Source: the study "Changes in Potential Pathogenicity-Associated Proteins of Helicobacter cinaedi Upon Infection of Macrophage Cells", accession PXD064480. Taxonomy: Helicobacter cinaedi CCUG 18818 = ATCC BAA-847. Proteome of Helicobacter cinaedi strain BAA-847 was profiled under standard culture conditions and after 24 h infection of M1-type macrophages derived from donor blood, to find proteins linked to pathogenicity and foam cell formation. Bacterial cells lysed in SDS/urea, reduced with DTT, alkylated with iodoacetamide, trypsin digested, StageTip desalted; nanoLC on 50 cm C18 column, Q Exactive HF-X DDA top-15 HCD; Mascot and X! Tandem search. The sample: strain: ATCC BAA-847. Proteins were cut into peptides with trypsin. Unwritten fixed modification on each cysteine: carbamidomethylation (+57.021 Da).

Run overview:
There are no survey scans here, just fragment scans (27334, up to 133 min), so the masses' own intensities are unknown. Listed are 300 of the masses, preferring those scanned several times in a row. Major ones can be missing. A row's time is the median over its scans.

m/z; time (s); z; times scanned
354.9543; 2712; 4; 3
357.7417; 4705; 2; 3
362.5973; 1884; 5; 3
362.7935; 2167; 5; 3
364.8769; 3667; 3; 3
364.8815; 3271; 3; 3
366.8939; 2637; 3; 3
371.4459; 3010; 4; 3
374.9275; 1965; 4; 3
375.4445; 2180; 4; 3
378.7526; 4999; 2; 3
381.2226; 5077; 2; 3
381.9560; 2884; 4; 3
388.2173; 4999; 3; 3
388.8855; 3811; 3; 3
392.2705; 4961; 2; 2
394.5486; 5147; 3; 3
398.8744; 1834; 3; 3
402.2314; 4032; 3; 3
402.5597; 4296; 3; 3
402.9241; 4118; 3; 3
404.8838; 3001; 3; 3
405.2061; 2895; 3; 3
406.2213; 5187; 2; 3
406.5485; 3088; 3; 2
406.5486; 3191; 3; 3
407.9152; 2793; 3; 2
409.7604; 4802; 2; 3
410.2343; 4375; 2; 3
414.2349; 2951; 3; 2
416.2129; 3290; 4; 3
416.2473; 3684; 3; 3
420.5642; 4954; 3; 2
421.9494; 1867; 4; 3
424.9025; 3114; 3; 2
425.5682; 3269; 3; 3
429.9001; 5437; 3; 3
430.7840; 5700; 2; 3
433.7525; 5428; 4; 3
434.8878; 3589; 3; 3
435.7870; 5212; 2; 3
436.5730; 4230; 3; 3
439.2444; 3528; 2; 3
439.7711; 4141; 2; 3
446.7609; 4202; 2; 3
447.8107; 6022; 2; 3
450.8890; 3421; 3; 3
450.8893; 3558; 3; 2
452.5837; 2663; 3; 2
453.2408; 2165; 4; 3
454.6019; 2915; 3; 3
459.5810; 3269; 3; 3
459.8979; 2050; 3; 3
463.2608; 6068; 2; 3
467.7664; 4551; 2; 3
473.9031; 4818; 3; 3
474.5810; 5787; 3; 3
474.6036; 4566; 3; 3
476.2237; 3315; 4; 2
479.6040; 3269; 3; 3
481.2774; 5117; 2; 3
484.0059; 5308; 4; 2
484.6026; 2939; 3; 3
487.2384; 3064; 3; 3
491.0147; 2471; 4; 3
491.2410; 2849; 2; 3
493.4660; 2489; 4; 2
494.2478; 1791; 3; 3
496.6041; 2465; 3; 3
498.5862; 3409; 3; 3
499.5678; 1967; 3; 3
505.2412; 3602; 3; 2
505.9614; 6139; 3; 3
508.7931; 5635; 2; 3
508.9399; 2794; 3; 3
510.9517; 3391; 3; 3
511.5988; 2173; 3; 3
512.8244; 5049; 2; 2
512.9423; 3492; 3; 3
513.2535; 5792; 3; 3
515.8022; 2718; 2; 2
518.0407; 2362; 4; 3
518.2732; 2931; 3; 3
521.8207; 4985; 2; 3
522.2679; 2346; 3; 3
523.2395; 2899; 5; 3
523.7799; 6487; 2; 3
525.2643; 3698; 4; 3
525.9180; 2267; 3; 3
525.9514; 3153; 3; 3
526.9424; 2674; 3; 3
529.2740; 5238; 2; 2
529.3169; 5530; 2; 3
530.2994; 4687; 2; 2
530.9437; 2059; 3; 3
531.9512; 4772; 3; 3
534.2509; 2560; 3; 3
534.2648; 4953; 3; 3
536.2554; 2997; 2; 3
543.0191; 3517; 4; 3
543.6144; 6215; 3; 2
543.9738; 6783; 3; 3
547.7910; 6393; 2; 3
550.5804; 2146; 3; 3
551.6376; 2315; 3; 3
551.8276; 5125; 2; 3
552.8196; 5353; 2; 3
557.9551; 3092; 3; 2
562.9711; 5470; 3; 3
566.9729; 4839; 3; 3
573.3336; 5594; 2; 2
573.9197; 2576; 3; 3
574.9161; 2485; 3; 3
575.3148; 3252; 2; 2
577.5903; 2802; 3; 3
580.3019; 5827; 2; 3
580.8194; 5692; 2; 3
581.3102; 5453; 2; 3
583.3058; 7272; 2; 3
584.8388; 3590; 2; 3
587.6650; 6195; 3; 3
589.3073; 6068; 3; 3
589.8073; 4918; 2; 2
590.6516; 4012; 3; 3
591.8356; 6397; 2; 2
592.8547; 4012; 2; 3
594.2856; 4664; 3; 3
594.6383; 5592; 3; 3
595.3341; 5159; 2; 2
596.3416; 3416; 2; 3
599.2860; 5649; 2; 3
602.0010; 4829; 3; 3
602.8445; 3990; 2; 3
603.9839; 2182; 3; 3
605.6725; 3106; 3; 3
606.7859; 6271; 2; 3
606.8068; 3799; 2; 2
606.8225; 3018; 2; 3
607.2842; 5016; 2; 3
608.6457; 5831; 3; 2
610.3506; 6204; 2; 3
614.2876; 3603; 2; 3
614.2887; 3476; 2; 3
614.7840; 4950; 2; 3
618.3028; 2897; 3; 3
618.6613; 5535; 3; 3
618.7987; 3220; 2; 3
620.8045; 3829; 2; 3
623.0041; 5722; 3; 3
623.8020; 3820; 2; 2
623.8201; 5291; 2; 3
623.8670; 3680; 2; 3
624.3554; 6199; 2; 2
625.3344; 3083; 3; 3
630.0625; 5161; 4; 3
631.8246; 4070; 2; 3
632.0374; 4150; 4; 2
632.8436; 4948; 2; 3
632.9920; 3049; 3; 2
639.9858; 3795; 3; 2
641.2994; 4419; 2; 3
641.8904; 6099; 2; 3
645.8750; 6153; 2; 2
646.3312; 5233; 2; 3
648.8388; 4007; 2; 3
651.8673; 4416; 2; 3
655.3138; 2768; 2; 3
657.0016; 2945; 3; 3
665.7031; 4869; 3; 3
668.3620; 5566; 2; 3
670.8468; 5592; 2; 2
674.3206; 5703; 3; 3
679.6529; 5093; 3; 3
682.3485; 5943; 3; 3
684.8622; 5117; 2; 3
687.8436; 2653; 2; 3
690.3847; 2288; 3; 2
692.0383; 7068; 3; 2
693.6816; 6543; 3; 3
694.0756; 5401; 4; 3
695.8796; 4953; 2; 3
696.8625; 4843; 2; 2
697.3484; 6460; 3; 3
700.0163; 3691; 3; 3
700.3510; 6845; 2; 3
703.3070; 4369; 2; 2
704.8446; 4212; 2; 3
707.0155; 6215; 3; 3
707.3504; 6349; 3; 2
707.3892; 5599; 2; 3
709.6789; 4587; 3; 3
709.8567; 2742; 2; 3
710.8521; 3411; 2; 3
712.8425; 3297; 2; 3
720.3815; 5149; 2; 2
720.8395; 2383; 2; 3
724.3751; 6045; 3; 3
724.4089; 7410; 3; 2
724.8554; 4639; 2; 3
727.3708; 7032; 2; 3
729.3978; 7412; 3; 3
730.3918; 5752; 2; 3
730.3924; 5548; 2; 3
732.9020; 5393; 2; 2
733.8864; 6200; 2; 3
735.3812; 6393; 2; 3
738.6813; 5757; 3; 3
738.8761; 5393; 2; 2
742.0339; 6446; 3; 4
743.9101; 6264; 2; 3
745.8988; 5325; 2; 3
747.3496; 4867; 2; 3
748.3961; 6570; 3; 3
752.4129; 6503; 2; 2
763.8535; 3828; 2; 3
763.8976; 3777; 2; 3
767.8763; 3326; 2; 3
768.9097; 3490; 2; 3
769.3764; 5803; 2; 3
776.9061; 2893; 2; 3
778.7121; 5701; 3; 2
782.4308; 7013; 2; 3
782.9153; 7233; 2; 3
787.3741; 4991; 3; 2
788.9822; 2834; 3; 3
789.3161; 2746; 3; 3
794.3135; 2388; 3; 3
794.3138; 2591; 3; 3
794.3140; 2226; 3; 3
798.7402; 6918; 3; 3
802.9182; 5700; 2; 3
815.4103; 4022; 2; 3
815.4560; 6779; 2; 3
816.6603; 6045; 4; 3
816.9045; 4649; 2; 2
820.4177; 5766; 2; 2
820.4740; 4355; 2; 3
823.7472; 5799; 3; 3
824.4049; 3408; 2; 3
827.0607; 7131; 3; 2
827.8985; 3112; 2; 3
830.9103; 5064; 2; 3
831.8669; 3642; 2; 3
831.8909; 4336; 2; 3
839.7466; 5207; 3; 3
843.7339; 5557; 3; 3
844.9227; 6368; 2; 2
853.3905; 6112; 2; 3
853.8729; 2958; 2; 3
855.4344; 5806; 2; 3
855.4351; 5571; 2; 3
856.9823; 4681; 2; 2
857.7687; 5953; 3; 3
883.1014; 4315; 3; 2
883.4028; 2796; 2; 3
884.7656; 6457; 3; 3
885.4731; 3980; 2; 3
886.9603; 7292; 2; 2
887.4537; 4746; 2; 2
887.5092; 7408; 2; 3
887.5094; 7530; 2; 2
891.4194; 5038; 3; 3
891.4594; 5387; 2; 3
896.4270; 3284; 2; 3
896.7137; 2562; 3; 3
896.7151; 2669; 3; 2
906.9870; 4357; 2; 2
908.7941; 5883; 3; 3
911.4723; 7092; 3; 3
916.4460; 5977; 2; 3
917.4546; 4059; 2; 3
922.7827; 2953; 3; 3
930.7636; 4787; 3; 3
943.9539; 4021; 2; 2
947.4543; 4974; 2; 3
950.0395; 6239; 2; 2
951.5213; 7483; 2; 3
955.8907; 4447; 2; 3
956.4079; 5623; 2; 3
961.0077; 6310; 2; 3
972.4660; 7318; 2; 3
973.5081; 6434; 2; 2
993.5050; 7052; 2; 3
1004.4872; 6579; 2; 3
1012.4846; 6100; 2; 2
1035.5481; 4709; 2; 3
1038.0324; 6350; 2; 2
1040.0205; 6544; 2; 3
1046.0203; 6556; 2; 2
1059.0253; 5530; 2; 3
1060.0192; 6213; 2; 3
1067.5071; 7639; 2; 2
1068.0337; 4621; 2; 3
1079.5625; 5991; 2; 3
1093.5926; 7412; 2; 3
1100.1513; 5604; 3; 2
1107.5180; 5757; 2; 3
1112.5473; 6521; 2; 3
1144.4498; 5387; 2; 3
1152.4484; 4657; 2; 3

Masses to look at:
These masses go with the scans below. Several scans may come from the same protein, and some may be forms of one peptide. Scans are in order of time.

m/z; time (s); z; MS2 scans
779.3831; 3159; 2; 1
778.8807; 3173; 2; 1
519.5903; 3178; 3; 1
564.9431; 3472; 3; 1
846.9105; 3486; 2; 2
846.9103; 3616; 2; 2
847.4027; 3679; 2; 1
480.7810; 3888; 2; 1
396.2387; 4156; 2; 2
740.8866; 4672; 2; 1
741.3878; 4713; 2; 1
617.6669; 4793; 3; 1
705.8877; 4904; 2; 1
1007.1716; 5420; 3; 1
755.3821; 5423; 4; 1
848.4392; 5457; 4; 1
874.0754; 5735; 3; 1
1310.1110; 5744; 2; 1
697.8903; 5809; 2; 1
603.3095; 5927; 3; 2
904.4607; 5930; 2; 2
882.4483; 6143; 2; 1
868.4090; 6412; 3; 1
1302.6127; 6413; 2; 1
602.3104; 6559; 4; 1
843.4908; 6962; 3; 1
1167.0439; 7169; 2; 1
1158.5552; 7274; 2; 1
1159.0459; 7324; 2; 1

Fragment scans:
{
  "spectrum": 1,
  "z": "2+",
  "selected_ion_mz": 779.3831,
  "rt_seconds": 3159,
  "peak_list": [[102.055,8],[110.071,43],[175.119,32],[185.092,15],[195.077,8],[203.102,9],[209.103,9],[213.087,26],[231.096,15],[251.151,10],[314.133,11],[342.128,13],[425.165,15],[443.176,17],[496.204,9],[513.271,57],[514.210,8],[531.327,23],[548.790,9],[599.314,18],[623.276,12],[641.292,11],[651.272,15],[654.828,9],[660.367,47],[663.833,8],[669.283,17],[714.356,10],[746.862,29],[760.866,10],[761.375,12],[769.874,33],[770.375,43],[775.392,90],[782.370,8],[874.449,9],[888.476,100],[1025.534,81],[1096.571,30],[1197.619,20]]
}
Candidates:
1. ETETAHLDESGIVR picked at isotope +1 0.99
Source protein: Multifunctional fusion protein (rpoB, A0ABN0B7Z4)
Fragment assignments:
102.055 a1
110.071 immonium H
175.119 y1
203.102 a2
209.103 internal-AH
213.087 b2-H2O
231.096 b2
251.151 internal-HL
342.128 b3-H2O
443.176 b4-H2O
513.271 y9 2+
514.210 b5-H2O
531.327 y5
548.790 y10 2+
599.314 y11 2+
641.292 a6
651.272 b6-H2O
654.828 y12-H2O 2+
660.367 y6
663.833 y12 2+
669.283 b6
714.356 y13 2+
769.874 precursor-H2O 2+
770.375 precursor-H2O 2+ M+1
775.392 y7
782.370 b7
888.476 y8
1025.534 y9
1096.571 y10
1197.619 y11

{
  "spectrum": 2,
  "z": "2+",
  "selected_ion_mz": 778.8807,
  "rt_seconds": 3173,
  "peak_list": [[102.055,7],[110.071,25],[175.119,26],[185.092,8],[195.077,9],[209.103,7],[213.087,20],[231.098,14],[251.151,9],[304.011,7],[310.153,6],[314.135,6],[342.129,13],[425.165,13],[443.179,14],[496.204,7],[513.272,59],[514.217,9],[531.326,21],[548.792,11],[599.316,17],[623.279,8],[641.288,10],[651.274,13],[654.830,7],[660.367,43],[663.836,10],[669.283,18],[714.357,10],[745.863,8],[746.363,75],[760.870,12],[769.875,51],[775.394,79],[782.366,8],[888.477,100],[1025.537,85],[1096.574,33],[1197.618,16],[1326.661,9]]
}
Candidates:
1. ETETAHLDESGIVR 0.99
Source protein: Multifunctional fusion protein (rpoB, A0ABN0B7Z4)
Fragment assignments:
102.055 a1
110.071 immonium H
175.119 y1
209.103 internal-AH
213.087 b2-H2O
231.098 b2
251.151 internal-HL
310.153 internal-TAH
342.129 b3-H2O
443.179 b4-H2O
513.272 y9 2+
514.217 b5-H2O
531.326 y5
548.792 y10 2+
599.316 y11 2+
641.288 a6
651.274 b6-H2O
654.830 y12-H2O 2+
660.367 y6
663.836 y12 2+
669.283 b6
714.357 y13 2+
769.875 precursor-H2O 2+
775.394 y7
782.366 b7
888.477 y8
1025.537 y9
1096.574 y10
1197.618 y11
1326.661 y12

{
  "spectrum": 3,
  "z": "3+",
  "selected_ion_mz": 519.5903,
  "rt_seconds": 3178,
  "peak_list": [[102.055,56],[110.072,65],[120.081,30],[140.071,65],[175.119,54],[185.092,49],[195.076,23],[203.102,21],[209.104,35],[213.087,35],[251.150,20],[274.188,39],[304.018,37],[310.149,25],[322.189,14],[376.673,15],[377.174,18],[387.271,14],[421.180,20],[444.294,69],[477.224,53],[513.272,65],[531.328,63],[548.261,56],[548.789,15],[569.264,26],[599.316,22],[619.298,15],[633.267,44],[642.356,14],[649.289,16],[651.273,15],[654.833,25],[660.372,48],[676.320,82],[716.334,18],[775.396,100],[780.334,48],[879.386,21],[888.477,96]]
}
Same neutral mass as scan 2, in a different charge state and at about the same time. Recurring here: scan 2's y1, y5, y6, y7, y8, y9 2+, y10 2+ and y11 2+.
Candidates:
1. ETETAHLDESGIVR 0.99
Source protein: Multifunctional fusion protein (rpoB, A0ABN0B7Z4)
Fragment assignments:
102.055 a1
110.072 immonium H
175.119 y1
203.102 a2
209.104 internal-AH
213.087 b2-H2O
251.150 internal-HL
274.188 y2
310.149 internal-TAH
322.189 internal-AHL
387.271 y3
444.294 y4
513.272 y9 2+
531.328 y5
548.789 y10 2+
599.316 y11 2+
642.356 y6-H2O
651.273 b6-H2O
654.833 y12-H2O 2+
660.372 y6
775.396 y7
879.386 b8-H2O
888.477 y8
Likely interfering peptide: VM(+15.99)RDDFVGAAGMNR (3+, m/z 518.91): y4 477.224, y5 548.261, y6 619.298, b5 633.267, y7 676.320, b6 780.334

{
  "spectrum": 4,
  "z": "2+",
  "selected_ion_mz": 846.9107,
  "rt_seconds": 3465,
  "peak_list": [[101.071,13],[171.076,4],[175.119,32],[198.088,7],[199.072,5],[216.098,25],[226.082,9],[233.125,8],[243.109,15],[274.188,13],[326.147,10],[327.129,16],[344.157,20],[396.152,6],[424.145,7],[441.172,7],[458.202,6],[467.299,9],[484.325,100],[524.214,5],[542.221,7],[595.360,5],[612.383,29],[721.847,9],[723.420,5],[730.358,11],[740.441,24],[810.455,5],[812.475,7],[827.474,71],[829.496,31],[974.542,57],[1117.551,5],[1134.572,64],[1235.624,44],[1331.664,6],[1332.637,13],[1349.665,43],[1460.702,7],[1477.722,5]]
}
Candidates:
1. TNQNTCFSQQPIVR 0.99
Source protein: Multifunctional fusion protein (rpoB, A0ABN0B7Z4)
Fragment assignments:
101.071 immonium Q
175.119 y1
198.088 b2-H2O
199.072 b2-NH3
216.098 b2
243.109 internal-NQ
274.188 y2
326.147 b3-H2O
327.129 b3-NH3
344.157 b3
441.172 b4-NH3
458.202 b4
467.299 y4-NH3
484.325 y4
542.221 b5-NH3
595.360 y5-NH3
612.383 y5
723.420 y6-NH3
730.358 y12-H2O 2+
740.441 y6
810.455 y7-NH3
827.474 y7
974.542 y8
1117.551 y9-NH3
1134.572 y9
1235.624 y10
1331.664 y11-H2O
1332.637 y11-NH3
1349.665 y11
1460.702 y12-NH3
1477.722 y12

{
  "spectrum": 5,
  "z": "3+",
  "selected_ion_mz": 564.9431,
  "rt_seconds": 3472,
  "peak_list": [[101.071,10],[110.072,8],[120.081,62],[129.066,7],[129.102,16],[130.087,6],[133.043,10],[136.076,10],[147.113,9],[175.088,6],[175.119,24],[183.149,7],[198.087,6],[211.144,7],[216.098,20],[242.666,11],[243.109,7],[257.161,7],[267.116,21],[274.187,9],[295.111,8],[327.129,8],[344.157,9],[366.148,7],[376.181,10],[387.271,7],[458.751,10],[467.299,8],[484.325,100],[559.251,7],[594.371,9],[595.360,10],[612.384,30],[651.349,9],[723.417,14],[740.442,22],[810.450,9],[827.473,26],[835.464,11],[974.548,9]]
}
Same neutral mass as scan 4, in a different charge state and at about the same time. The peaks in common include that scan's b3, y1, y2, y4, y5, y6, y7 and y8.
Candidates:
1. TNQNTCFSQQPIVR 0.99
Source protein: Multifunctional fusion protein (rpoB, A0ABN0B7Z4)
Fragment assignments:
101.071 immonium Q
120.081 immonium F
133.043 immonium C(cam)
175.119 y1
183.149 internal-PI-CO
198.087 b2-H2O
211.144 internal-PI
216.098 b2
242.666 y4 2+
243.109 internal-NQ
257.161 y2-NH3
274.187 y2
327.129 b3-NH3
344.157 b3
387.271 y3
467.299 y4-NH3
484.325 y4
559.251 b5
595.360 y5-NH3
612.384 y5
723.417 y6-NH3
740.442 y6
810.450 y7-NH3
827.473 y7
974.548 y8

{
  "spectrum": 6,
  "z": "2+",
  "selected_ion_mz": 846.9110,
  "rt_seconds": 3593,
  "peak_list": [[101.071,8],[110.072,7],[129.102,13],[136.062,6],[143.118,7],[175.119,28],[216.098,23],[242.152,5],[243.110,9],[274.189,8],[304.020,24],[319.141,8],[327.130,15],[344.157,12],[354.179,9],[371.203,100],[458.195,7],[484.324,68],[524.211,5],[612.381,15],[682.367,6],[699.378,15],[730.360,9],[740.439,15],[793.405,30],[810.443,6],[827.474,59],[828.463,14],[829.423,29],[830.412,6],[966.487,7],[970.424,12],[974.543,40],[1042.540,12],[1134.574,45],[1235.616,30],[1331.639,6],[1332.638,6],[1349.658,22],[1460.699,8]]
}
The same neutral mass as scan 5, in a different charge state, but 2 min later. The peaks in common include scan 5's b3, y1, y2, y4, y5, y6, y7 and y8.
Candidates:
1. TNQNTCFSQQPIVR 0.99
Source protein: Multifunctional fusion protein (rpoB, A0ABN0B7Z4)
Fragment assignments:
101.071 immonium Q
175.119 y1
216.098 b2
243.110 internal-NQ
274.189 y2
327.130 b3-NH3
344.157 b3
354.179 internal-QQP
458.195 b4
484.324 y4
612.381 y5
730.360 y12-H2O 2+
740.439 y6
810.443 y7-NH3
827.474 y7
974.543 y8
1134.574 y9
1235.616 y10
1331.639 y11-H2O
1332.638 y11-NH3
1349.658 y11
1460.699 y12-NH3

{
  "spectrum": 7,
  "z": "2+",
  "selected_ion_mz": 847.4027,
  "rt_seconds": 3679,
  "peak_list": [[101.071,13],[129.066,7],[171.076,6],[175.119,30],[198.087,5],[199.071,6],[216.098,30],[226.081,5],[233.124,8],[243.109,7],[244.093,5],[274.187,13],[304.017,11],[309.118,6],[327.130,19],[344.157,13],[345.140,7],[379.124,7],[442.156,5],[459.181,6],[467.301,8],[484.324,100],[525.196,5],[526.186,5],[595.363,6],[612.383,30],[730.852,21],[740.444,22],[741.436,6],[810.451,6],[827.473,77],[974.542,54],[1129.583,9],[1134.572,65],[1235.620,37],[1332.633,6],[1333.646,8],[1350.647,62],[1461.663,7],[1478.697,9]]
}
Compared with scan 5, this peptide measures about 0.98 Da heavier. The peaks in common include scan 5's b3, y1, y2, y4, y5, y6, y7 and y8.
Candidates:
1. TNQN(+0.98)TCFSQQPIVR 0.99
Source protein: Multifunctional fusion protein (rpoB, A0ABN0B7Z4)
Fragment assignments:
101.071 immonium Q
175.119 y1
198.087 b2-H2O
199.071 b2-NH3
216.098 b2
243.109 internal-NQ
244.093 internal-QN(+0.98)
274.187 y2
327.130 b3-NH3
344.157 b3
345.140 internal-QN(+0.98)T
442.156 b4-NH3
459.181 b4
467.301 y4-NH3
484.324 y4
612.383 y5
730.852 y12-H2O 2+
740.444 y6
810.451 y7-NH3
827.473 y7
974.542 y8
1134.572 y9
1235.620 y10
1332.633 y11-H2O
1333.646 y11-H2O M+1
1350.647 y11
1478.697 y12

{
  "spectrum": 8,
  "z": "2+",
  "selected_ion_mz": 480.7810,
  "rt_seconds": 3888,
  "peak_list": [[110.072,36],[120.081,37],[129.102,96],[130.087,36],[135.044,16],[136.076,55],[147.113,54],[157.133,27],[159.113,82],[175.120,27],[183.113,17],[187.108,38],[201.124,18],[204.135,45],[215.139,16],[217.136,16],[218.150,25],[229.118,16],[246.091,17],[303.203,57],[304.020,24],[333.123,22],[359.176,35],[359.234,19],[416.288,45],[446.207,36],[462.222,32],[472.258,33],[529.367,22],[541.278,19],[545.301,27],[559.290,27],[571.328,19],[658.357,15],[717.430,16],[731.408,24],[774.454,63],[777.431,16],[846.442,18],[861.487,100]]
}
Candidates:
1. VSGGMILVGK 0.99
Source protein: Multifunctional fusion protein (rpoB, A0ABN0B7Z4)
Fragment assignments:
129.102 y1-H2O
130.087 y1-NH3
147.113 y1
159.113 a2
187.108 b2
204.135 y2
246.091 internal-GGM
303.203 y3
333.123 internal-SGGM
359.176 internal-GGMI
416.288 y4
529.367 y5
658.357 b7
717.430 y7
774.454 y8
861.487 y9

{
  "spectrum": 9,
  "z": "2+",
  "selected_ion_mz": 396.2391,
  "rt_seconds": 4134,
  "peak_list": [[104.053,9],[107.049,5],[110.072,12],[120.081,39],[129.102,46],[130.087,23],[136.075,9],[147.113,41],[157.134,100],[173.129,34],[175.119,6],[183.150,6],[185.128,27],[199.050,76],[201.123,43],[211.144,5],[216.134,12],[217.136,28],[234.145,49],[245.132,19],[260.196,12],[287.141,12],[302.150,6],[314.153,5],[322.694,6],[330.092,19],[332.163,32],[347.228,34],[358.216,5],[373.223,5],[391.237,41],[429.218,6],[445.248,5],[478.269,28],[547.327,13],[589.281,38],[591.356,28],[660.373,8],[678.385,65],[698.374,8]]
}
Candidates:
1. ISLMLSK 0.99
Source protein: Multifunctional fusion protein (rpoB, A0ABN0B7Z4)
Fragment assignments:
104.053 immonium M
129.102 y1-H2O
130.087 y1-NH3
147.113 y1
173.129 a2
201.123 b2
216.134 y2-H2O
234.145 y2
314.153 internal-SLM-H2O
332.163 internal-SLM
347.228 y3
358.216 internal-LML
445.248 b4
478.269 y4
591.356 y5
660.373 y6-H2O
678.385 y6

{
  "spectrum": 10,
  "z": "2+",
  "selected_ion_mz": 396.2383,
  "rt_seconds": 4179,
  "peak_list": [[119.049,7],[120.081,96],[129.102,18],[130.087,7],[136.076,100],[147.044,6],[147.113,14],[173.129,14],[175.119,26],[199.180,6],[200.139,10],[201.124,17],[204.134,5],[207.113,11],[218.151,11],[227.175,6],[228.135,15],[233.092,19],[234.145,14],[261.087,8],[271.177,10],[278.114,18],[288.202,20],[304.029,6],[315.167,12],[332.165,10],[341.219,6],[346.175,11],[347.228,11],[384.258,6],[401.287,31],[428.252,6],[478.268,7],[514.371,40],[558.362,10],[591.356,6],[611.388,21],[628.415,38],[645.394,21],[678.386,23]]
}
The same precursor as scan 9. Recurring here: that scan's b2, y1, y2, y3, y4, y5 and y6.
Candidates:
1. ISLMLSK 0.99
Source protein: Multifunctional fusion protein (rpoB, A0ABN0B7Z4)
Fragment assignments:
129.102 y1-H2O
130.087 y1-NH3
147.113 y1
173.129 a2
201.124 b2
234.145 y2
347.228 y3
478.268 y4
591.356 y5
678.386 y6

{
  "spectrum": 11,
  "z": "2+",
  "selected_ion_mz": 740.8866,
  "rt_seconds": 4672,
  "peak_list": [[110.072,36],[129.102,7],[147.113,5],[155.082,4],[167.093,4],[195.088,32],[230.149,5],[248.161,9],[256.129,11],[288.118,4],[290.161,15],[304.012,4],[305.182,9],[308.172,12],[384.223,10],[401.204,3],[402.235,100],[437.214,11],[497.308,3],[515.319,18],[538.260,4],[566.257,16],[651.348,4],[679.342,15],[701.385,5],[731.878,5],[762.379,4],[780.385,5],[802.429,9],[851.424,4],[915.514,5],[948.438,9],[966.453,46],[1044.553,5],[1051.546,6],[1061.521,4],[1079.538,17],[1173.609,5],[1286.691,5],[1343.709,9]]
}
Candidates:
1. HGLEEITADIPGTK 0.99
Source protein: Multifunctional fusion protein (rpoB, A0ABN0B7Z4)
Fragment assignments:
110.072 immonium H
129.102 y1-H2O
147.113 y1
155.082 internal-PG
167.093 a2
195.088 b2
230.149 y2-H2O
248.161 y2
256.129 internal-PGT
288.118 internal-TAD
290.161 b3-H2O
305.182 y3
308.172 b3
384.223 y4-H2O
401.204 internal-ITAD
402.235 y4
437.214 b4
497.308 y5-H2O
515.319 y5
538.260 a5
566.257 b5
651.348 a6
679.342 b6
701.385 y7
731.878 precursor-H2O 2+
762.379 b7-H2O
780.385 b7
802.429 y8
851.424 b8
915.514 y9
948.438 b9-H2O
966.453 b9
1044.553 y10
1051.546 a10
1061.521 b10-H2O
1079.538 b10
1173.609 y11
1286.691 y12
1343.709 y13

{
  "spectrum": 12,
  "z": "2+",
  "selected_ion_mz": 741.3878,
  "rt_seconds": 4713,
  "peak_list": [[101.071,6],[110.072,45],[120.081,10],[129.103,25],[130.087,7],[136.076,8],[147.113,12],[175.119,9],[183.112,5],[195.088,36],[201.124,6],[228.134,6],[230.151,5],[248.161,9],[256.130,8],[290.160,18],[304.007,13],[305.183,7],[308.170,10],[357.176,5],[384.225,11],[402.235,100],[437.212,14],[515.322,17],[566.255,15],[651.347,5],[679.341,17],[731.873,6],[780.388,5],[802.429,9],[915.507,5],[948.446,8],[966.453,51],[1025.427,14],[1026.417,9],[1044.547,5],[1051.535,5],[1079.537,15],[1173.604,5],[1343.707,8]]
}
Candidates:
1. HGLEEITADIPGTK picked at isotope +1 0.99
Source protein: Multifunctional fusion protein (rpoB, A0ABN0B7Z4)
Fragment assignments:
110.072 immonium H
129.103 y1-H2O
130.087 y1-NH3
147.113 y1
195.088 b2
230.151 y2-H2O
248.161 y2
256.130 internal-PGT
290.160 b3-H2O
305.183 y3
308.170 b3
384.225 y4-H2O
402.235 y4
437.212 b4
515.322 y5
566.255 b5
651.347 a6
679.341 b6
731.873 precursor-H2O 2+
780.388 b7
802.429 y8
915.507 y9
948.446 b9-H2O
966.453 b9
1044.547 y10
1051.535 a10
1079.537 b10
1173.604 y11
1343.707 y13

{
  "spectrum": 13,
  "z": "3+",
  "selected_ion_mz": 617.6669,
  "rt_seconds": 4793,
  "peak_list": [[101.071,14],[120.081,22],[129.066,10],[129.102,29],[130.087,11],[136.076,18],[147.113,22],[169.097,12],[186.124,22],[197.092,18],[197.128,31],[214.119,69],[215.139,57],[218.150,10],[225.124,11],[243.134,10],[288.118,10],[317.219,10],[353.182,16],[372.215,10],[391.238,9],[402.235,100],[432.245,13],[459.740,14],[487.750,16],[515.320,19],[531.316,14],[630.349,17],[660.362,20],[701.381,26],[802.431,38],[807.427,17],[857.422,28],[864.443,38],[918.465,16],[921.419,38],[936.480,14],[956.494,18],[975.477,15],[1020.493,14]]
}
Relative to scan 11, this peptide measures about 370.22 Da heavier. Recurring here: that scan's y1, y4, y5, y7 and y8. Shifted by that mass: scan 11's b5 to 936.480 (b8 here).
Candidates:
1. ELKHGLEEITADIPGTK 0.99
Source protein: Multifunctional fusion protein (rpoB, A0ABN0B7Z4)
Fragment assignments:
129.102 y1-H2O
130.087 y1-NH3
147.113 y1
215.139 a2
225.124 b2-H2O
243.134 b2
288.118 internal-TAD
402.235 y4
459.740 b8-H2O 2+
515.320 y5
630.349 y6
701.381 y7
802.431 y8
918.465 b8-H2O
936.480 b8
Likely interfering peptide: EIQGFEVDVAK (2+, m/z 617.82): y2 218.150, y3 317.219, y4 432.245, y5 531.316, y7 807.427, y8 864.443

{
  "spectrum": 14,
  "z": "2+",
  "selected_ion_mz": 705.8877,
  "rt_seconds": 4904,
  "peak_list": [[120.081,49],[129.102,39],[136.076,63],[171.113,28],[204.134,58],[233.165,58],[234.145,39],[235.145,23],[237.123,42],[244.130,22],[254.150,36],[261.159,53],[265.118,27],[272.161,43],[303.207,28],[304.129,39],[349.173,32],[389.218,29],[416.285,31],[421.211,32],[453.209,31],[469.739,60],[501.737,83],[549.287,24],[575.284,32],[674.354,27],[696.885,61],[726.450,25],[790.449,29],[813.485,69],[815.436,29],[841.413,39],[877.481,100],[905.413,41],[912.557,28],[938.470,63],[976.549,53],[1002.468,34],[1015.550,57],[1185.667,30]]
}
Candidates:
1. IGTYVSGGM(+15.99)ILVGK 0.99
Source protein: Multifunctional fusion protein (rpoB, A0ABN0B7Z4)
Fragment assignments:
129.102 y1-H2O
136.076 immonium Y
171.113 b2
204.134 y2
244.130 internal-VSG
254.150 b3-H2O
272.161 b3
416.285 y4
421.211 internal-GTYV
696.885 precursor-H2O 2+
726.450 y8-CH4SO
790.449 y8
813.485 y9-CH4SO
877.481 y9
912.557 y10-CH4SO
976.549 y10

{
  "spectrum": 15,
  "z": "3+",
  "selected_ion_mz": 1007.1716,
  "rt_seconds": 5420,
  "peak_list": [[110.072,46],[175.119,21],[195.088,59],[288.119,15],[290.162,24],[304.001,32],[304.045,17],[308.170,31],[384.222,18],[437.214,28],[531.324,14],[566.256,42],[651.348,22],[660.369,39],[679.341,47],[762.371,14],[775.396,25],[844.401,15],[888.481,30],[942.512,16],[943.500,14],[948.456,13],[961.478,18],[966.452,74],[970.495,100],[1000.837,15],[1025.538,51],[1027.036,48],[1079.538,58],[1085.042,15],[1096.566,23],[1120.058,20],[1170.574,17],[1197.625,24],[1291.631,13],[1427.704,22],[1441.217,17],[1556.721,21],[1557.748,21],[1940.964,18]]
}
Candidates:
1. HGLEEITADIPGTKETETAHLDESGIVR picked at isotope +1 0.99
Source protein: Multifunctional fusion protein (rpoB, A0ABN0B7Z4)
Fragment assignments:
110.072 immonium H
175.119 y1
195.088 b2
288.119 internal-TAD
290.162 b3-H2O
308.170 b3
384.222 internal-PGTK
437.214 b4
531.324 y5
566.256 b5
651.348 a6
660.369 y6
679.341 b6
762.371 b7-H2O
775.396 y7
888.481 y8
948.456 b9-H2O
961.478 y18-H2O 2+
966.452 b9
970.495 y18 2+
1000.837 precursor-H2O 3+
1025.538 y9
1027.036 y19 2+
1079.538 b10
1096.566 y10
1120.058 y21 2+
1170.574 y22 2+
1197.625 y11
1291.631 y24 2+
1427.704 y13
1441.217 y27 2+

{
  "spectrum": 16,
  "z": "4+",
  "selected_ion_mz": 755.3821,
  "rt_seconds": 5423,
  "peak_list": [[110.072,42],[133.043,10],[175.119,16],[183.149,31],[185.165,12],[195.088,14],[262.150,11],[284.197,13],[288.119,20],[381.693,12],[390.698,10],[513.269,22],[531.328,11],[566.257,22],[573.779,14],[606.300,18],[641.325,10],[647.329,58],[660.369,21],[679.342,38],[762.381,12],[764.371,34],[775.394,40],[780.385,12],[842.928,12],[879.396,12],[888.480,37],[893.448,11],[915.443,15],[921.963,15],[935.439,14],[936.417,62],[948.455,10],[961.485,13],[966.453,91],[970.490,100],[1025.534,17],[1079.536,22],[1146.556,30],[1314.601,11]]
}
Compared with scan 3, the neutral mass is about 1461.75 Da heavier. Recurring here: that scan's y1, y5, y6, y7, y8 and y9 2+.
Candidates:
1. HGLEEITADIPGTKETETAHLDESGIVR 0.99
Source protein: Multifunctional fusion protein (rpoB, A0ABN0B7Z4)
Fragment assignments:
110.072 immonium H
175.119 y1
195.088 b2
288.119 internal-TAD
381.693 b7-H2O 2+
390.698 b7 2+
513.269 y9 2+
531.328 y5
566.257 b5
647.329 y18 3+
660.369 y6
679.342 b6
762.381 b7-H2O
775.394 y7
780.385 b7
842.928 y15 2+
888.480 y8
893.448 y16 2+
921.963 y17 2+
961.485 y18-H2O 2+
966.453 b9
970.490 y18 2+
1025.534 y9
1079.536 b10

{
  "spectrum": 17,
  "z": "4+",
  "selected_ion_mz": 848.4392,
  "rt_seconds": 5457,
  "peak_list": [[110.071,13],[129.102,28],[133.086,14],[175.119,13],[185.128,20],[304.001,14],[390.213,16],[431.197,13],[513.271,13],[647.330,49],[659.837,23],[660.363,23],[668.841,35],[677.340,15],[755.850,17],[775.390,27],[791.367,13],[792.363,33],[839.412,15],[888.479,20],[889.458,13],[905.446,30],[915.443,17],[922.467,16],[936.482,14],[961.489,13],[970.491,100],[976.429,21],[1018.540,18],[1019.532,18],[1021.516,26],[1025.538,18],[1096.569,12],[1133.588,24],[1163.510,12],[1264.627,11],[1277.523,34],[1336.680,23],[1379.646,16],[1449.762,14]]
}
Candidates:
1. ELKHGLEEITADIPGTKETETAHLDESGIVR picked at isotope +2 0.90
Source protein: Multifunctional fusion protein (rpoB, A0ABN0B7Z4)
Fragment assignments:
110.071 immonium H
175.119 y1
513.271 y9 2+
647.330 y18 3+
659.837 b12-H2O 2+
660.363 y6
668.841 b12 2+
775.390 y7
888.479 y8
936.482 b8
961.489 y18-H2O 2+
970.491 y18 2+
1025.538 y9
1096.569 y10
1133.588 b10-NH3
1336.680 b12
1449.762 b13

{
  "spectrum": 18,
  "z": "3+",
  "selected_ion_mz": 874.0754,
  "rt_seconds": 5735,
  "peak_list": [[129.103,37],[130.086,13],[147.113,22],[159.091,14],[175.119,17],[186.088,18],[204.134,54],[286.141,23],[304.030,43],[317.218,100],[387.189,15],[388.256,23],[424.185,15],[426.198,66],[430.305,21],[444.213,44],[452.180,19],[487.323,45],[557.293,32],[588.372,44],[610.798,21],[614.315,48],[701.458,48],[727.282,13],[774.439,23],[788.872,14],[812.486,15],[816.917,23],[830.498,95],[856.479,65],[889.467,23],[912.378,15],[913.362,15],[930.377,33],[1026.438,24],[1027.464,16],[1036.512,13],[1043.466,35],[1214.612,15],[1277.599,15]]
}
Candidates:
1. QGDSVEEGQIIADGPSM(+15.99)DSGELALGK picked at isotope +1 0.90
Source protein: Multifunctional fusion protein (rpoB, A0ABN0B7Z4)
Fragment assignments:
129.103 y1-H2O
130.086 y1-NH3
147.113 y1
186.088 b2
204.134 y2
317.218 y3
387.189 internal-SGEL
388.256 y4
610.798 y12 2+
727.282 b7-H2O
774.439 y8
788.872 y16 2+
889.467 y9
912.378 b9-H2O
913.362 b9-NH3
930.377 b9
1026.438 b10-NH3
1036.512 y10
1043.466 b10
1277.599 y13

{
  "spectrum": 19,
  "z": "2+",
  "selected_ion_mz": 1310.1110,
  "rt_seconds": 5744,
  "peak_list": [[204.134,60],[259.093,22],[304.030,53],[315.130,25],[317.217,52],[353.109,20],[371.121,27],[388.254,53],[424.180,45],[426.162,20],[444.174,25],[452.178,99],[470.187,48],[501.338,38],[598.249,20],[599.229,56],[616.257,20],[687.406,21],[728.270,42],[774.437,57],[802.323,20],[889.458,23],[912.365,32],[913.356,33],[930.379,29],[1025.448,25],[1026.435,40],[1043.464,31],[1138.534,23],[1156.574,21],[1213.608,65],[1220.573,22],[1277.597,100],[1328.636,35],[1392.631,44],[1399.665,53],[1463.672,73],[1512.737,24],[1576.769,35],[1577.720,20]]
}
Candidates:
1. QGDSVEEGQIIADGPSM(+15.99)DSGELALGK 0.99
Source protein: Multifunctional fusion protein (rpoB, A0ABN0B7Z4)
Fragment assignments:
204.134 y2
259.093 internal-EE
315.130 internal-EGQ
317.217 y3
371.121 b4-NH3
388.254 y4
444.174 internal-EEGQ
470.187 b5-NH3
501.338 y5
598.249 b6-H2O
599.229 b6-NH3
616.257 b6
687.406 y7
728.270 b7-NH3
774.437 y8
802.323 b8
889.458 y9
912.365 b9-H2O
913.356 b9-NH3
930.379 b9
1025.448 b10-H2O
1026.435 b10-NH3
1043.464 b10
1138.534 b11-H2O
1213.608 y13-CH4SO
1220.573 y12
1277.597 y13
1328.636 y14-CH4SO
1392.631 y14
1399.665 y15-CH4SO
1463.672 y15
1576.769 y16

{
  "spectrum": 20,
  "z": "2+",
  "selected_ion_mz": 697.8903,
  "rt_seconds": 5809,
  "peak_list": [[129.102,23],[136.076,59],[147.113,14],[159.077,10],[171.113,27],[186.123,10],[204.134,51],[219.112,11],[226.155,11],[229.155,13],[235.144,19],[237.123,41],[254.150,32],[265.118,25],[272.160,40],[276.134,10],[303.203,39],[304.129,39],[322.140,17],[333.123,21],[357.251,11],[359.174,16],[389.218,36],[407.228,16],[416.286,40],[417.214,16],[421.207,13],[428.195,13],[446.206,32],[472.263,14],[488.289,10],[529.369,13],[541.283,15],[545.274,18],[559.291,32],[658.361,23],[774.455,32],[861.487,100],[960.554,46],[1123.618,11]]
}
Against scan 14, this peptide measures about 15.99 Da lighter. Recurring here: scan 14's b2, b3, y2 and y4. Moved by the same mass: that scan's y8 to 774.455, y9 to 861.487, y10 to 960.554.
Candidates:
1. IGTYVSGGMILVGK 0.99
Source protein: Multifunctional fusion protein (rpoB, A0ABN0B7Z4)
Fragment assignments:
129.102 y1-H2O
136.076 immonium Y
147.113 y1
159.077 internal-GT
171.113 b2
186.123 y2-H2O
204.134 y2
237.123 internal-TY-CO
254.150 b3-H2O
265.118 internal-TY
272.160 b3
303.203 y3
304.129 internal-GTY-H2O
322.140 internal-GTY
333.123 internal-SGGM
359.174 internal-GGMI
416.286 y4
417.214 b4-H2O
421.207 internal-GTYV
472.263 y10-NH3 2+
529.369 y5
774.455 y8
861.487 y9
960.554 y10
1123.618 y11

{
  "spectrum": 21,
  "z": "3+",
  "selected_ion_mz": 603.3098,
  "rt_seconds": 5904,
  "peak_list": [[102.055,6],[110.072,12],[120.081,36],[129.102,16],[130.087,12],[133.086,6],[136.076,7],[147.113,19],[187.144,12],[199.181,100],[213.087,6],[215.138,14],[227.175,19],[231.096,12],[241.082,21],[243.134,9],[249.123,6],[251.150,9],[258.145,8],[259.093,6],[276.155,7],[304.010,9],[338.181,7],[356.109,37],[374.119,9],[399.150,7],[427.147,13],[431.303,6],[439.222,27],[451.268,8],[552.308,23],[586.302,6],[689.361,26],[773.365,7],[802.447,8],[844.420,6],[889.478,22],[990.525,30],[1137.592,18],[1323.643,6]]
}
Candidates:
1. LIEEDAFTSIHIYEK 0.99
Source protein: Multifunctional fusion protein (rpoB, A0ABN0B7Z4)
Fragment assignments:
102.055 immonium E
110.072 immonium H
120.081 immonium F
129.102 y1-H2O
130.087 y1-NH3
136.076 immonium Y
147.113 y1
199.181 a2
215.138 internal-IE-CO
227.175 b2
231.096 internal-EE-CO
241.082 internal-EE-H2O
243.134 internal-IE
249.123 internal-FT
251.150 internal-IH
258.145 y2-H2O
259.093 internal-EE
276.155 y2
338.181 internal-SIH
356.109 internal-EED-H2O
374.119 internal-EED
439.222 y3
451.268 internal-SIHI
552.308 y4
689.361 y5
802.447 y6
889.478 y7
990.525 y8
1137.592 y9

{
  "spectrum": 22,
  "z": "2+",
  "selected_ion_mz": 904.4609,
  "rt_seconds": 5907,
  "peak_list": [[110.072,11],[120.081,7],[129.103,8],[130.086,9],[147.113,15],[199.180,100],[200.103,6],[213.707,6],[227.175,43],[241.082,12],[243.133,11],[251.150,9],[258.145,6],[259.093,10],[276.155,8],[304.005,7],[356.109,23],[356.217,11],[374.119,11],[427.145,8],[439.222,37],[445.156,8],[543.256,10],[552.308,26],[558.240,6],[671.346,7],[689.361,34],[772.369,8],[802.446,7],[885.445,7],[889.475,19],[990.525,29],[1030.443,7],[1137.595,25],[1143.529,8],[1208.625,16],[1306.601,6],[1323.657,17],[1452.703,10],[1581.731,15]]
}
The same neutral mass as scan 21, in a different charge state and at about the same time. The peaks in common include scan 21's y2, y3, y4, y5, y6, y7, y8 and y9.
Candidates:
1. LIEEDAFTSIHIYEK 0.99
Source protein: Multifunctional fusion protein (rpoB, A0ABN0B7Z4)
Fragment assignments:
110.072 immonium H
120.081 immonium F
129.103 y1-H2O
130.086 y1-NH3
147.113 y1
199.180 a2
227.175 b2
241.082 internal-EE-H2O
243.133 internal-IE
251.150 internal-IH
258.145 y2-H2O
259.093 internal-EE
276.155 y2
356.109 internal-EED-H2O
356.217 b3
374.119 internal-EED
439.222 y3
445.156 internal-EEDA
543.256 internal-HIYE
552.308 y4
671.346 y5-H2O
689.361 y5
802.446 y6
889.475 y7
990.525 y8
1137.595 y9
1208.625 y10
1323.657 y11
1452.703 y12
1581.731 y13

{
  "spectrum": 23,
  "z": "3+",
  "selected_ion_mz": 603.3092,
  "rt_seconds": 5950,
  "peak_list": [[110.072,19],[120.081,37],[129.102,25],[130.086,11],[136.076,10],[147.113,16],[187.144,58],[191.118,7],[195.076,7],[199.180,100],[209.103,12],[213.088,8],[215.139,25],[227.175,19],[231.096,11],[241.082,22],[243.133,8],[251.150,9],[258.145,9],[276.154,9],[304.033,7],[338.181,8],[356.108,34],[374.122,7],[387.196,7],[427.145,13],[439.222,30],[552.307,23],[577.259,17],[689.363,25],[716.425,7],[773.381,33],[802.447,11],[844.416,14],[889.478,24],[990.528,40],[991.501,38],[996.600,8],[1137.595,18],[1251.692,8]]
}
Same neutral mass as scan 22, in a different charge state. Recurring here: scan 22's y2, y3, y4, y5, y6, y7, y8 and y9.
Candidates:
1. LIEEDAFTSIHIYEK 0.99
Source protein: Multifunctional fusion protein (rpoB, A0ABN0B7Z4)
Fragment assignments:
110.072 immonium H
120.081 immonium F
129.102 y1-H2O
130.086 y1-NH3
136.076 immonium Y
147.113 y1
199.180 a2
215.139 internal-IE-CO
227.175 b2
243.133 internal-IE
251.150 internal-IH
258.145 y2-H2O
276.154 y2
338.181 internal-SIH
356.108 internal-EED-H2O
374.122 internal-EED
439.222 y3
552.307 y4
689.363 y5
802.447 y6
889.478 y7
990.528 y8
1137.595 y9

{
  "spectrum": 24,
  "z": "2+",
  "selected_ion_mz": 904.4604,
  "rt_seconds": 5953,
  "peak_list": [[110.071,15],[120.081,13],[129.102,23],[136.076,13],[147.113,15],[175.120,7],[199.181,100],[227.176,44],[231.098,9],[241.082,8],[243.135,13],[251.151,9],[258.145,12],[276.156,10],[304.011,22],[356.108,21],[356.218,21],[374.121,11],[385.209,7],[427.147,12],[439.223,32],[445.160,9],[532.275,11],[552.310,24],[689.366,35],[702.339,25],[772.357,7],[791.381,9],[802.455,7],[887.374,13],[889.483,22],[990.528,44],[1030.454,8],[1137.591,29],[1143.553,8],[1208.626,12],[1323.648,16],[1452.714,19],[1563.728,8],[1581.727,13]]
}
Same neutral mass as scan 23, at another charge and at about the same time. Recurring here: that scan's y2, y3, y4, y5, y6, y7, y8 and y9.
Candidates:
1. LIEEDAFTSIHIYEK 0.99
Source protein: Multifunctional fusion protein (rpoB, A0ABN0B7Z4)
Fragment assignments:
110.071 immonium H
120.081 immonium F
129.102 y1-H2O
136.076 immonium Y
147.113 y1
199.181 a2
227.176 b2
243.135 internal-IE
251.151 internal-IH
258.145 y2-H2O
276.156 y2
356.108 internal-EED-H2O
356.218 b3
374.121 internal-EED
439.223 y3
445.160 internal-EEDA
552.310 y4
689.366 y5
791.381 y13 2+
802.455 y6
889.483 y7
990.528 y8
1137.591 y9
1208.626 y10
1323.648 y11
1452.714 y12
1563.728 y13-H2O
1581.727 y13

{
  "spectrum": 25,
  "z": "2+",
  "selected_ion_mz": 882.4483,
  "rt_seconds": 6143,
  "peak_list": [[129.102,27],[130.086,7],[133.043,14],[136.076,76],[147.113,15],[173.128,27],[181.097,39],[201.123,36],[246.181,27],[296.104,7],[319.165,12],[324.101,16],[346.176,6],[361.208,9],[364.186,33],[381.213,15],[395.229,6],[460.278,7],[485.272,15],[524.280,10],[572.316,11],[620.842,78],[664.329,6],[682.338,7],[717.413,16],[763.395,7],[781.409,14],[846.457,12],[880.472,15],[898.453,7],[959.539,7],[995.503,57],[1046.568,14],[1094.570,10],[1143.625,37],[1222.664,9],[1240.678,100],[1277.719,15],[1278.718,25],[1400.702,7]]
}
Candidates:
1. SLYCPPSLEGTVVDVK 0.99
Source protein: Multifunctional fusion protein (rpoB, A0ABN0B7Z4)
Fragment assignments:
129.102 y1-H2O
130.086 y1-NH3
133.043 immonium C(cam)
136.076 immonium Y
147.113 y1
173.128 a2
201.123 b2
246.181 y2
296.104 internal-YC-CO
324.101 internal-YC
346.176 b3-H2O
361.208 y3
364.186 b3
395.229 internal-PPSL
460.278 y4
572.316 y11 2+
620.842 y12 2+
717.413 y7
846.457 y8
959.539 y9
1046.568 y10
1143.625 y11
1222.664 y12-H2O
1240.678 y12
1400.702 y13

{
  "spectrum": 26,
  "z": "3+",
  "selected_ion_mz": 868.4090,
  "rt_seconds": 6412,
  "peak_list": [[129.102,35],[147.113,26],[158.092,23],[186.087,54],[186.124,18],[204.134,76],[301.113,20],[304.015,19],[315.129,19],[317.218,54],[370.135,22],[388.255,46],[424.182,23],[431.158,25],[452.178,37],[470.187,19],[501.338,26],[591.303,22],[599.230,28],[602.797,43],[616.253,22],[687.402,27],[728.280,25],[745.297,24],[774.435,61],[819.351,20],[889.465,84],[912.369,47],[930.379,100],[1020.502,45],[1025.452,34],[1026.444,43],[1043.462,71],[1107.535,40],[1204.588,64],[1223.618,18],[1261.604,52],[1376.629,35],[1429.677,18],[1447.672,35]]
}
Compared with scan 19, this peptide measures about 16.00 Da lighter. Recurring here: that scan's b10, y2, y3, y4, y5, y7, y8 and y9. Shifted by that mass: scan 19's y12 to 1204.588, y13 to 1261.604, y14 to 1376.629, y15 to 1447.672.
Candidates:
1. QGDSVEEGQIIADGPSMDSGELALGK 0.99
Source protein: Multifunctional fusion protein (rpoB, A0ABN0B7Z4)
Fragment assignments:
129.102 y1-H2O
147.113 y1
158.092 a2
186.087 b2
186.124 y2-H2O
204.134 y2
301.113 b3
315.129 internal-EGQ
317.218 y3
370.135 b4-H2O
388.255 y4
431.158 internal-PSMD
470.187 b5-NH3
501.338 y5
599.230 b6-NH3
602.797 y12 2+
616.253 b6
687.402 y7
745.297 b7
774.435 y8
889.465 y9
912.369 b9-H2O
930.379 b9
1020.502 y10
1025.452 b10-H2O
1026.444 b10-NH3
1043.462 b10
1107.535 y11
1204.588 y12
1261.604 y13
1376.629 y14
1447.672 y15

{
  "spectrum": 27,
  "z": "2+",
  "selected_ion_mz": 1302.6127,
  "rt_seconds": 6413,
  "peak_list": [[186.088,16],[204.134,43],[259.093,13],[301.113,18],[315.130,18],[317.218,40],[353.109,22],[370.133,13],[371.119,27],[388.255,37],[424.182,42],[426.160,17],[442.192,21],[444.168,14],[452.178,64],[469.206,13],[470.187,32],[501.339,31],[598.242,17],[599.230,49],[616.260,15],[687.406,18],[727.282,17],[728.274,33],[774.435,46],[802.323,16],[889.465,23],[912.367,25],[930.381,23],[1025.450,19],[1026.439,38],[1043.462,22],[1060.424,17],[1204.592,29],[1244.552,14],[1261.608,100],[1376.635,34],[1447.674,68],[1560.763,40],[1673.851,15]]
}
Candidates:
1. QGDSVEEGQIIADGPSMDSGELALGK picked at isotope +1 0.99
Source protein: Multifunctional fusion protein (rpoB, A0ABN0B7Z4)
Fragment assignments:
186.088 b2
204.134 y2
259.093 internal-EE
301.113 b3
315.130 internal-EGQ
317.218 y3
370.133 b4-H2O
371.119 b4-NH3
388.255 y4
469.206 b5-H2O
470.187 b5-NH3
501.339 y5
598.242 b6-H2O
599.230 b6-NH3
616.260 b6
687.406 y7
727.282 b7-H2O
728.274 b7-NH3
774.435 y8
802.323 b8
889.465 y9
912.367 b9-H2O
930.381 b9
1025.450 b10-H2O
1026.439 b10-NH3
1043.462 b10
1204.592 y12
1261.608 y13
1376.635 y14
1447.674 y15
1560.763 y16
1673.851 y17

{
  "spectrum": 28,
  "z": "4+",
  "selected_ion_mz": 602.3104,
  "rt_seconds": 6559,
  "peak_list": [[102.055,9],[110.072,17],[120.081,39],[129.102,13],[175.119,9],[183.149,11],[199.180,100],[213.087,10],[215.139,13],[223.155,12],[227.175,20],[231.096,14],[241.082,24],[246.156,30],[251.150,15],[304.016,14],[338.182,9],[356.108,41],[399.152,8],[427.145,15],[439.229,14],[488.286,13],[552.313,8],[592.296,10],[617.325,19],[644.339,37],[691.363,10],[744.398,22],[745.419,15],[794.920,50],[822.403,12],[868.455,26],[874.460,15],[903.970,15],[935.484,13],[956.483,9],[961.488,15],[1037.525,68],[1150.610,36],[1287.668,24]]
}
Against scan 21, this peptide measures about 598.30 Da heavier. Recurring here: scan 21's b2. Moved by the same mass: that scan's y1 to 745.419 (y6 here), y2 to 874.460 (y7 here), y3 to 1037.525 (y8 here), y4 to 1150.610 (y9 here), y5 to 1287.668 (y10 here).
Candidates:
1. LIEEDAFTSIHIYEKEIEAR 0.99
Source protein: Multifunctional fusion protein (rpoB, A0ABN0B7Z4)
Fragment assignments:
102.055 immonium E
110.072 immonium H
120.081 immonium F
175.119 y1
199.180 a2
223.155 internal-IH-CO
227.175 b2
246.156 y2
251.150 internal-IH
338.182 internal-SIH
439.229 internal-TSIH
488.286 y4
617.325 y5
644.339 y10 2+
744.398 y12 2+
745.419 y6
794.920 y13 2+
822.403 b14-H2O 2+
868.455 y14 2+
874.460 y7
903.970 y15 2+
961.488 y16 2+
1037.525 y8
1150.610 y9
1287.668 y10

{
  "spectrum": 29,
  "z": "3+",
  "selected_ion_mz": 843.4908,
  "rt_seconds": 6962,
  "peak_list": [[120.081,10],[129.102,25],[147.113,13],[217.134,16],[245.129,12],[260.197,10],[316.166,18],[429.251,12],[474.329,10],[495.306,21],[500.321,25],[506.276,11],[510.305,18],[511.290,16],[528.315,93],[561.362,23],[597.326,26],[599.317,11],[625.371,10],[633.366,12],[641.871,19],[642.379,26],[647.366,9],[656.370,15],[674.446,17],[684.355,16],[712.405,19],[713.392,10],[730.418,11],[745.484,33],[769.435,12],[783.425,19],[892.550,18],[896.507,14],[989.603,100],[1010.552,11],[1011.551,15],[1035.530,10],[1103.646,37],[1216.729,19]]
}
Candidates:
1. KGTQIPKEELSVLNPFALSTLIK picked at isotope +2 0.99
Source protein: Multifunctional fusion protein (rpoB, A0ABN0B7Z4)
Fragment assignments:
120.081 immonium F
129.102 y1-H2O
147.113 y1
217.134 internal-PF-CO
245.129 internal-PF
260.197 y2
316.166 internal-PFA
429.251 internal-PFAL
474.329 y4
495.306 y9 2+
500.321 a5
506.276 b9 2+
510.305 b5-H2O
511.290 b5-NH3
528.315 b5
561.362 y5
597.326 b11-H2O 2+
625.371 b6
674.446 y6
684.355 internal-PKEELS
712.405 b13 2+
745.484 y7
769.435 b14 2+
892.550 y8
989.603 y9
1011.551 b9
1103.646 y10
1216.729 y11

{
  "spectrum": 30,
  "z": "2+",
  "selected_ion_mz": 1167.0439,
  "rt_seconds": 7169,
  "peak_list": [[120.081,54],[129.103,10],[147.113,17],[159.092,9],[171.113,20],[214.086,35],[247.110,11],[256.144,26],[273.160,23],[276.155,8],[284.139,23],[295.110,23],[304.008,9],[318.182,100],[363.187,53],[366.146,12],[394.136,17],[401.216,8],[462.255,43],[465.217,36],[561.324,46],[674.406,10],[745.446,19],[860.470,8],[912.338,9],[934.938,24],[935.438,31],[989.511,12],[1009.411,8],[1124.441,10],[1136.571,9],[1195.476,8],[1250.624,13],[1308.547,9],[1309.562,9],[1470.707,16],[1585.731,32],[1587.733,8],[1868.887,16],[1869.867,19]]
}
Candidates:
1. VAFM(+15.99)PWN(+0.98)GYNFEDAIVVSEK 0.99
Source protein: Multifunctional fusion protein (rpoB, A0ABN0B7Z4)
Fragment assignments:
120.081 immonium F
129.103 y1-H2O
147.113 y1
159.092 immonium W
171.113 b2
256.144 internal-PW-CO
276.155 y2
284.139 internal-PW
295.110 internal-FM(+15.99)
318.182 b3
363.187 y3
366.146 internal-AFM(+15.99)
401.216 b4-CH4SO
462.255 y4
465.217 b4
561.324 y5
674.406 y6
745.446 y7
860.470 y8
934.938 y16 2+
935.438 y16 2+ M+1
989.511 y9
1136.571 y10
1250.624 y11
1470.707 y13
1585.731 y14

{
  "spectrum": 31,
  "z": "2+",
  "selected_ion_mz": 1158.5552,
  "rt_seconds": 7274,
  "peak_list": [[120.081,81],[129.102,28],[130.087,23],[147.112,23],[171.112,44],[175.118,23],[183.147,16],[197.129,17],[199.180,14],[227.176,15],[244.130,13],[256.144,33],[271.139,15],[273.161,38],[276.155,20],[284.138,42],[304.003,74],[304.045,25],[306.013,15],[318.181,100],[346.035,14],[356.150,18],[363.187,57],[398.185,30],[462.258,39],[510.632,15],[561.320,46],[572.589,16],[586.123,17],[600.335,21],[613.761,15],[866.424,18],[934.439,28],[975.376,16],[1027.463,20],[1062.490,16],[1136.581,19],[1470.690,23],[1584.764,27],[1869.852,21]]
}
Relative to scan 30, the neutral mass is about 16.98 Da lighter. The peaks in common include that scan's b3, y1, y2, y3, y4, y5, y10 and y13.
Candidates:
1. VAFMPWNGYNFEDAIVVSEK 0.99
Source protein: Multifunctional fusion protein (rpoB, A0ABN0B7Z4)
Fragment assignments:
120.081 immonium F
129.102 y1-H2O
130.087 y1-NH3
147.112 y1
171.112 b2
256.144 internal-PW-CO
276.155 y2
284.138 internal-PW
318.181 b3
363.187 y3
398.185 internal-PWN
462.258 y4
561.320 y5
934.439 y16 2+
1136.581 y10
1470.690 y13
1584.764 y14

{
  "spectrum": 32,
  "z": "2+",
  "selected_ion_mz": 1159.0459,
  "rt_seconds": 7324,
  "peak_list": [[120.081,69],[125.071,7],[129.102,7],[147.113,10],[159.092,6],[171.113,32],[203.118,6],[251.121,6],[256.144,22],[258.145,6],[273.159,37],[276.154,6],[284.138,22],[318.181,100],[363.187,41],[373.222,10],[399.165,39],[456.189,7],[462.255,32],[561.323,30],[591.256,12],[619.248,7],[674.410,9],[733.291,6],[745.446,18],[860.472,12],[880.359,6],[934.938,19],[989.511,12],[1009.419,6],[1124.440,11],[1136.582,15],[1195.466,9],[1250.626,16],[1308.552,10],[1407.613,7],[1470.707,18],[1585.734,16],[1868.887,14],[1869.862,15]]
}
Compared with scan 31, the neutral mass is about 0.98 Da heavier. Recurring here: scan 31's b3, y1, y2, y3, y4, y5, y10 and y13. Shifted by that mass, divided by the ion's charge: that scan's y14 to 1585.734, y16 2+ to 934.938.
Candidates:
1. VAFMPWN(+0.98)GYNFEDAIVVSEK 0.99
Source protein: Multifunctional fusion protein (rpoB, A0ABN0B7Z4)
Fragment assignments:
120.081 immonium F
129.102 y1-H2O
147.113 y1
159.092 immonium W
171.113 b2
256.144 internal-PW-CO
258.145 y2-H2O
276.154 y2
284.138 internal-PW
318.181 b3
363.187 y3
399.165 internal-PWN(+0.98)
456.189 internal-PWN(+0.98)G
462.255 y4
561.323 y5
619.248 internal-PWN(+0.98)GY
674.410 y6
733.291 internal-PWN(+0.98)GYN
745.446 y7
860.472 y8
934.938 y16 2+
989.511 y9
1136.582 y10
1250.626 y11
1470.707 y13
1585.734 y14

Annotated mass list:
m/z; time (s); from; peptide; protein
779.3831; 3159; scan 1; ETETAHLDESGIVR picked at isotope +1; rpoB
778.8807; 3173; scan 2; ETETAHLDESGIVR; rpoB
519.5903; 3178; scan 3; ETETAHLDESGIVR; rpoB
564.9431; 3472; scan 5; TNQNTCFSQQPIVR; rpoB
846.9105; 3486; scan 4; TNQNTCFSQQPIVR; rpoB
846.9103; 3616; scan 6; TNQNTCFSQQPIVR; rpoB
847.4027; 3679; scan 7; TNQN(+0.98)TCFSQQPIVR; rpoB
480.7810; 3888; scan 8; VSGGMILVGK; rpoB
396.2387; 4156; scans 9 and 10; ISLMLSK; rpoB
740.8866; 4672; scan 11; HGLEEITADIPGTK; rpoB
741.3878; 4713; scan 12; HGLEEITADIPGTK picked at isotope +1; rpoB
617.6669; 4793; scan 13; ELKHGLEEITADIPGTK; rpoB
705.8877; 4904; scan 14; IGTYVSGGM(+15.99)ILVGK; rpoB
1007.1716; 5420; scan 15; HGLEEITADIPGTKETETAHLDESGIVR picked at isotope +1; rpoB
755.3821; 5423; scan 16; HGLEEITADIPGTKETETAHLDESGIVR; rpoB
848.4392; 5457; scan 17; ELKHGLEEITADIPGTKETETAHLDESGIVR picked at isotope +2; rpoB
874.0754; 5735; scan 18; QGDSVEEGQIIADGPSM(+15.99)DSGELALGK picked at isotope +1; rpoB
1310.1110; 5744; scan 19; QGDSVEEGQIIADGPSM(+15.99)DSGELALGK; rpoB
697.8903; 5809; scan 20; IGTYVSGGMILVGK; rpoB
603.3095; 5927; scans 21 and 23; LIEEDAFTSIHIYEK; rpoB
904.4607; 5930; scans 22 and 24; LIEEDAFTSIHIYEK; rpoB
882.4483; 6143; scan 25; SLYCPPSLEGTVVDVK; rpoB
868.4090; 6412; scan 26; QGDSVEEGQIIADGPSMDSGELALGK; rpoB
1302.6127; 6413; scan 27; QGDSVEEGQIIADGPSMDSGELALGK picked at isotope +1; rpoB
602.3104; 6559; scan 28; LIEEDAFTSIHIYEKEIEAR; rpoB
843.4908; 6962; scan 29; KGTQIPKEELSVLNPFALSTLIK picked at isotope +2; rpoB
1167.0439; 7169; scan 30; VAFM(+15.99)PWN(+0.98)GYNFEDAIVVSEK; rpoB
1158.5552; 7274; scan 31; VAFMPWNGYNFEDAIVVSEK; rpoB
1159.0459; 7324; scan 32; VAFMPWN(+0.98)GYNFEDAIVVSEK; rpoB

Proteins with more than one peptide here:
- Scans 1, 2, 3, 4, 5, 6, 7, 8, 9, 10, 11, 12, 13, 14, 15, 16, 17, 18, 19, 20, 21, 22, 23, 24, 25, 26, 27, 28, 29, 30, 31 and 32: 15 peptides of Multifunctional fusion protein (rpoB, A0ABN0B7Z4). These scans cover residues 770-809, 813-897, 928-943, 986-992 and 1008-1030 of its 2891 residues.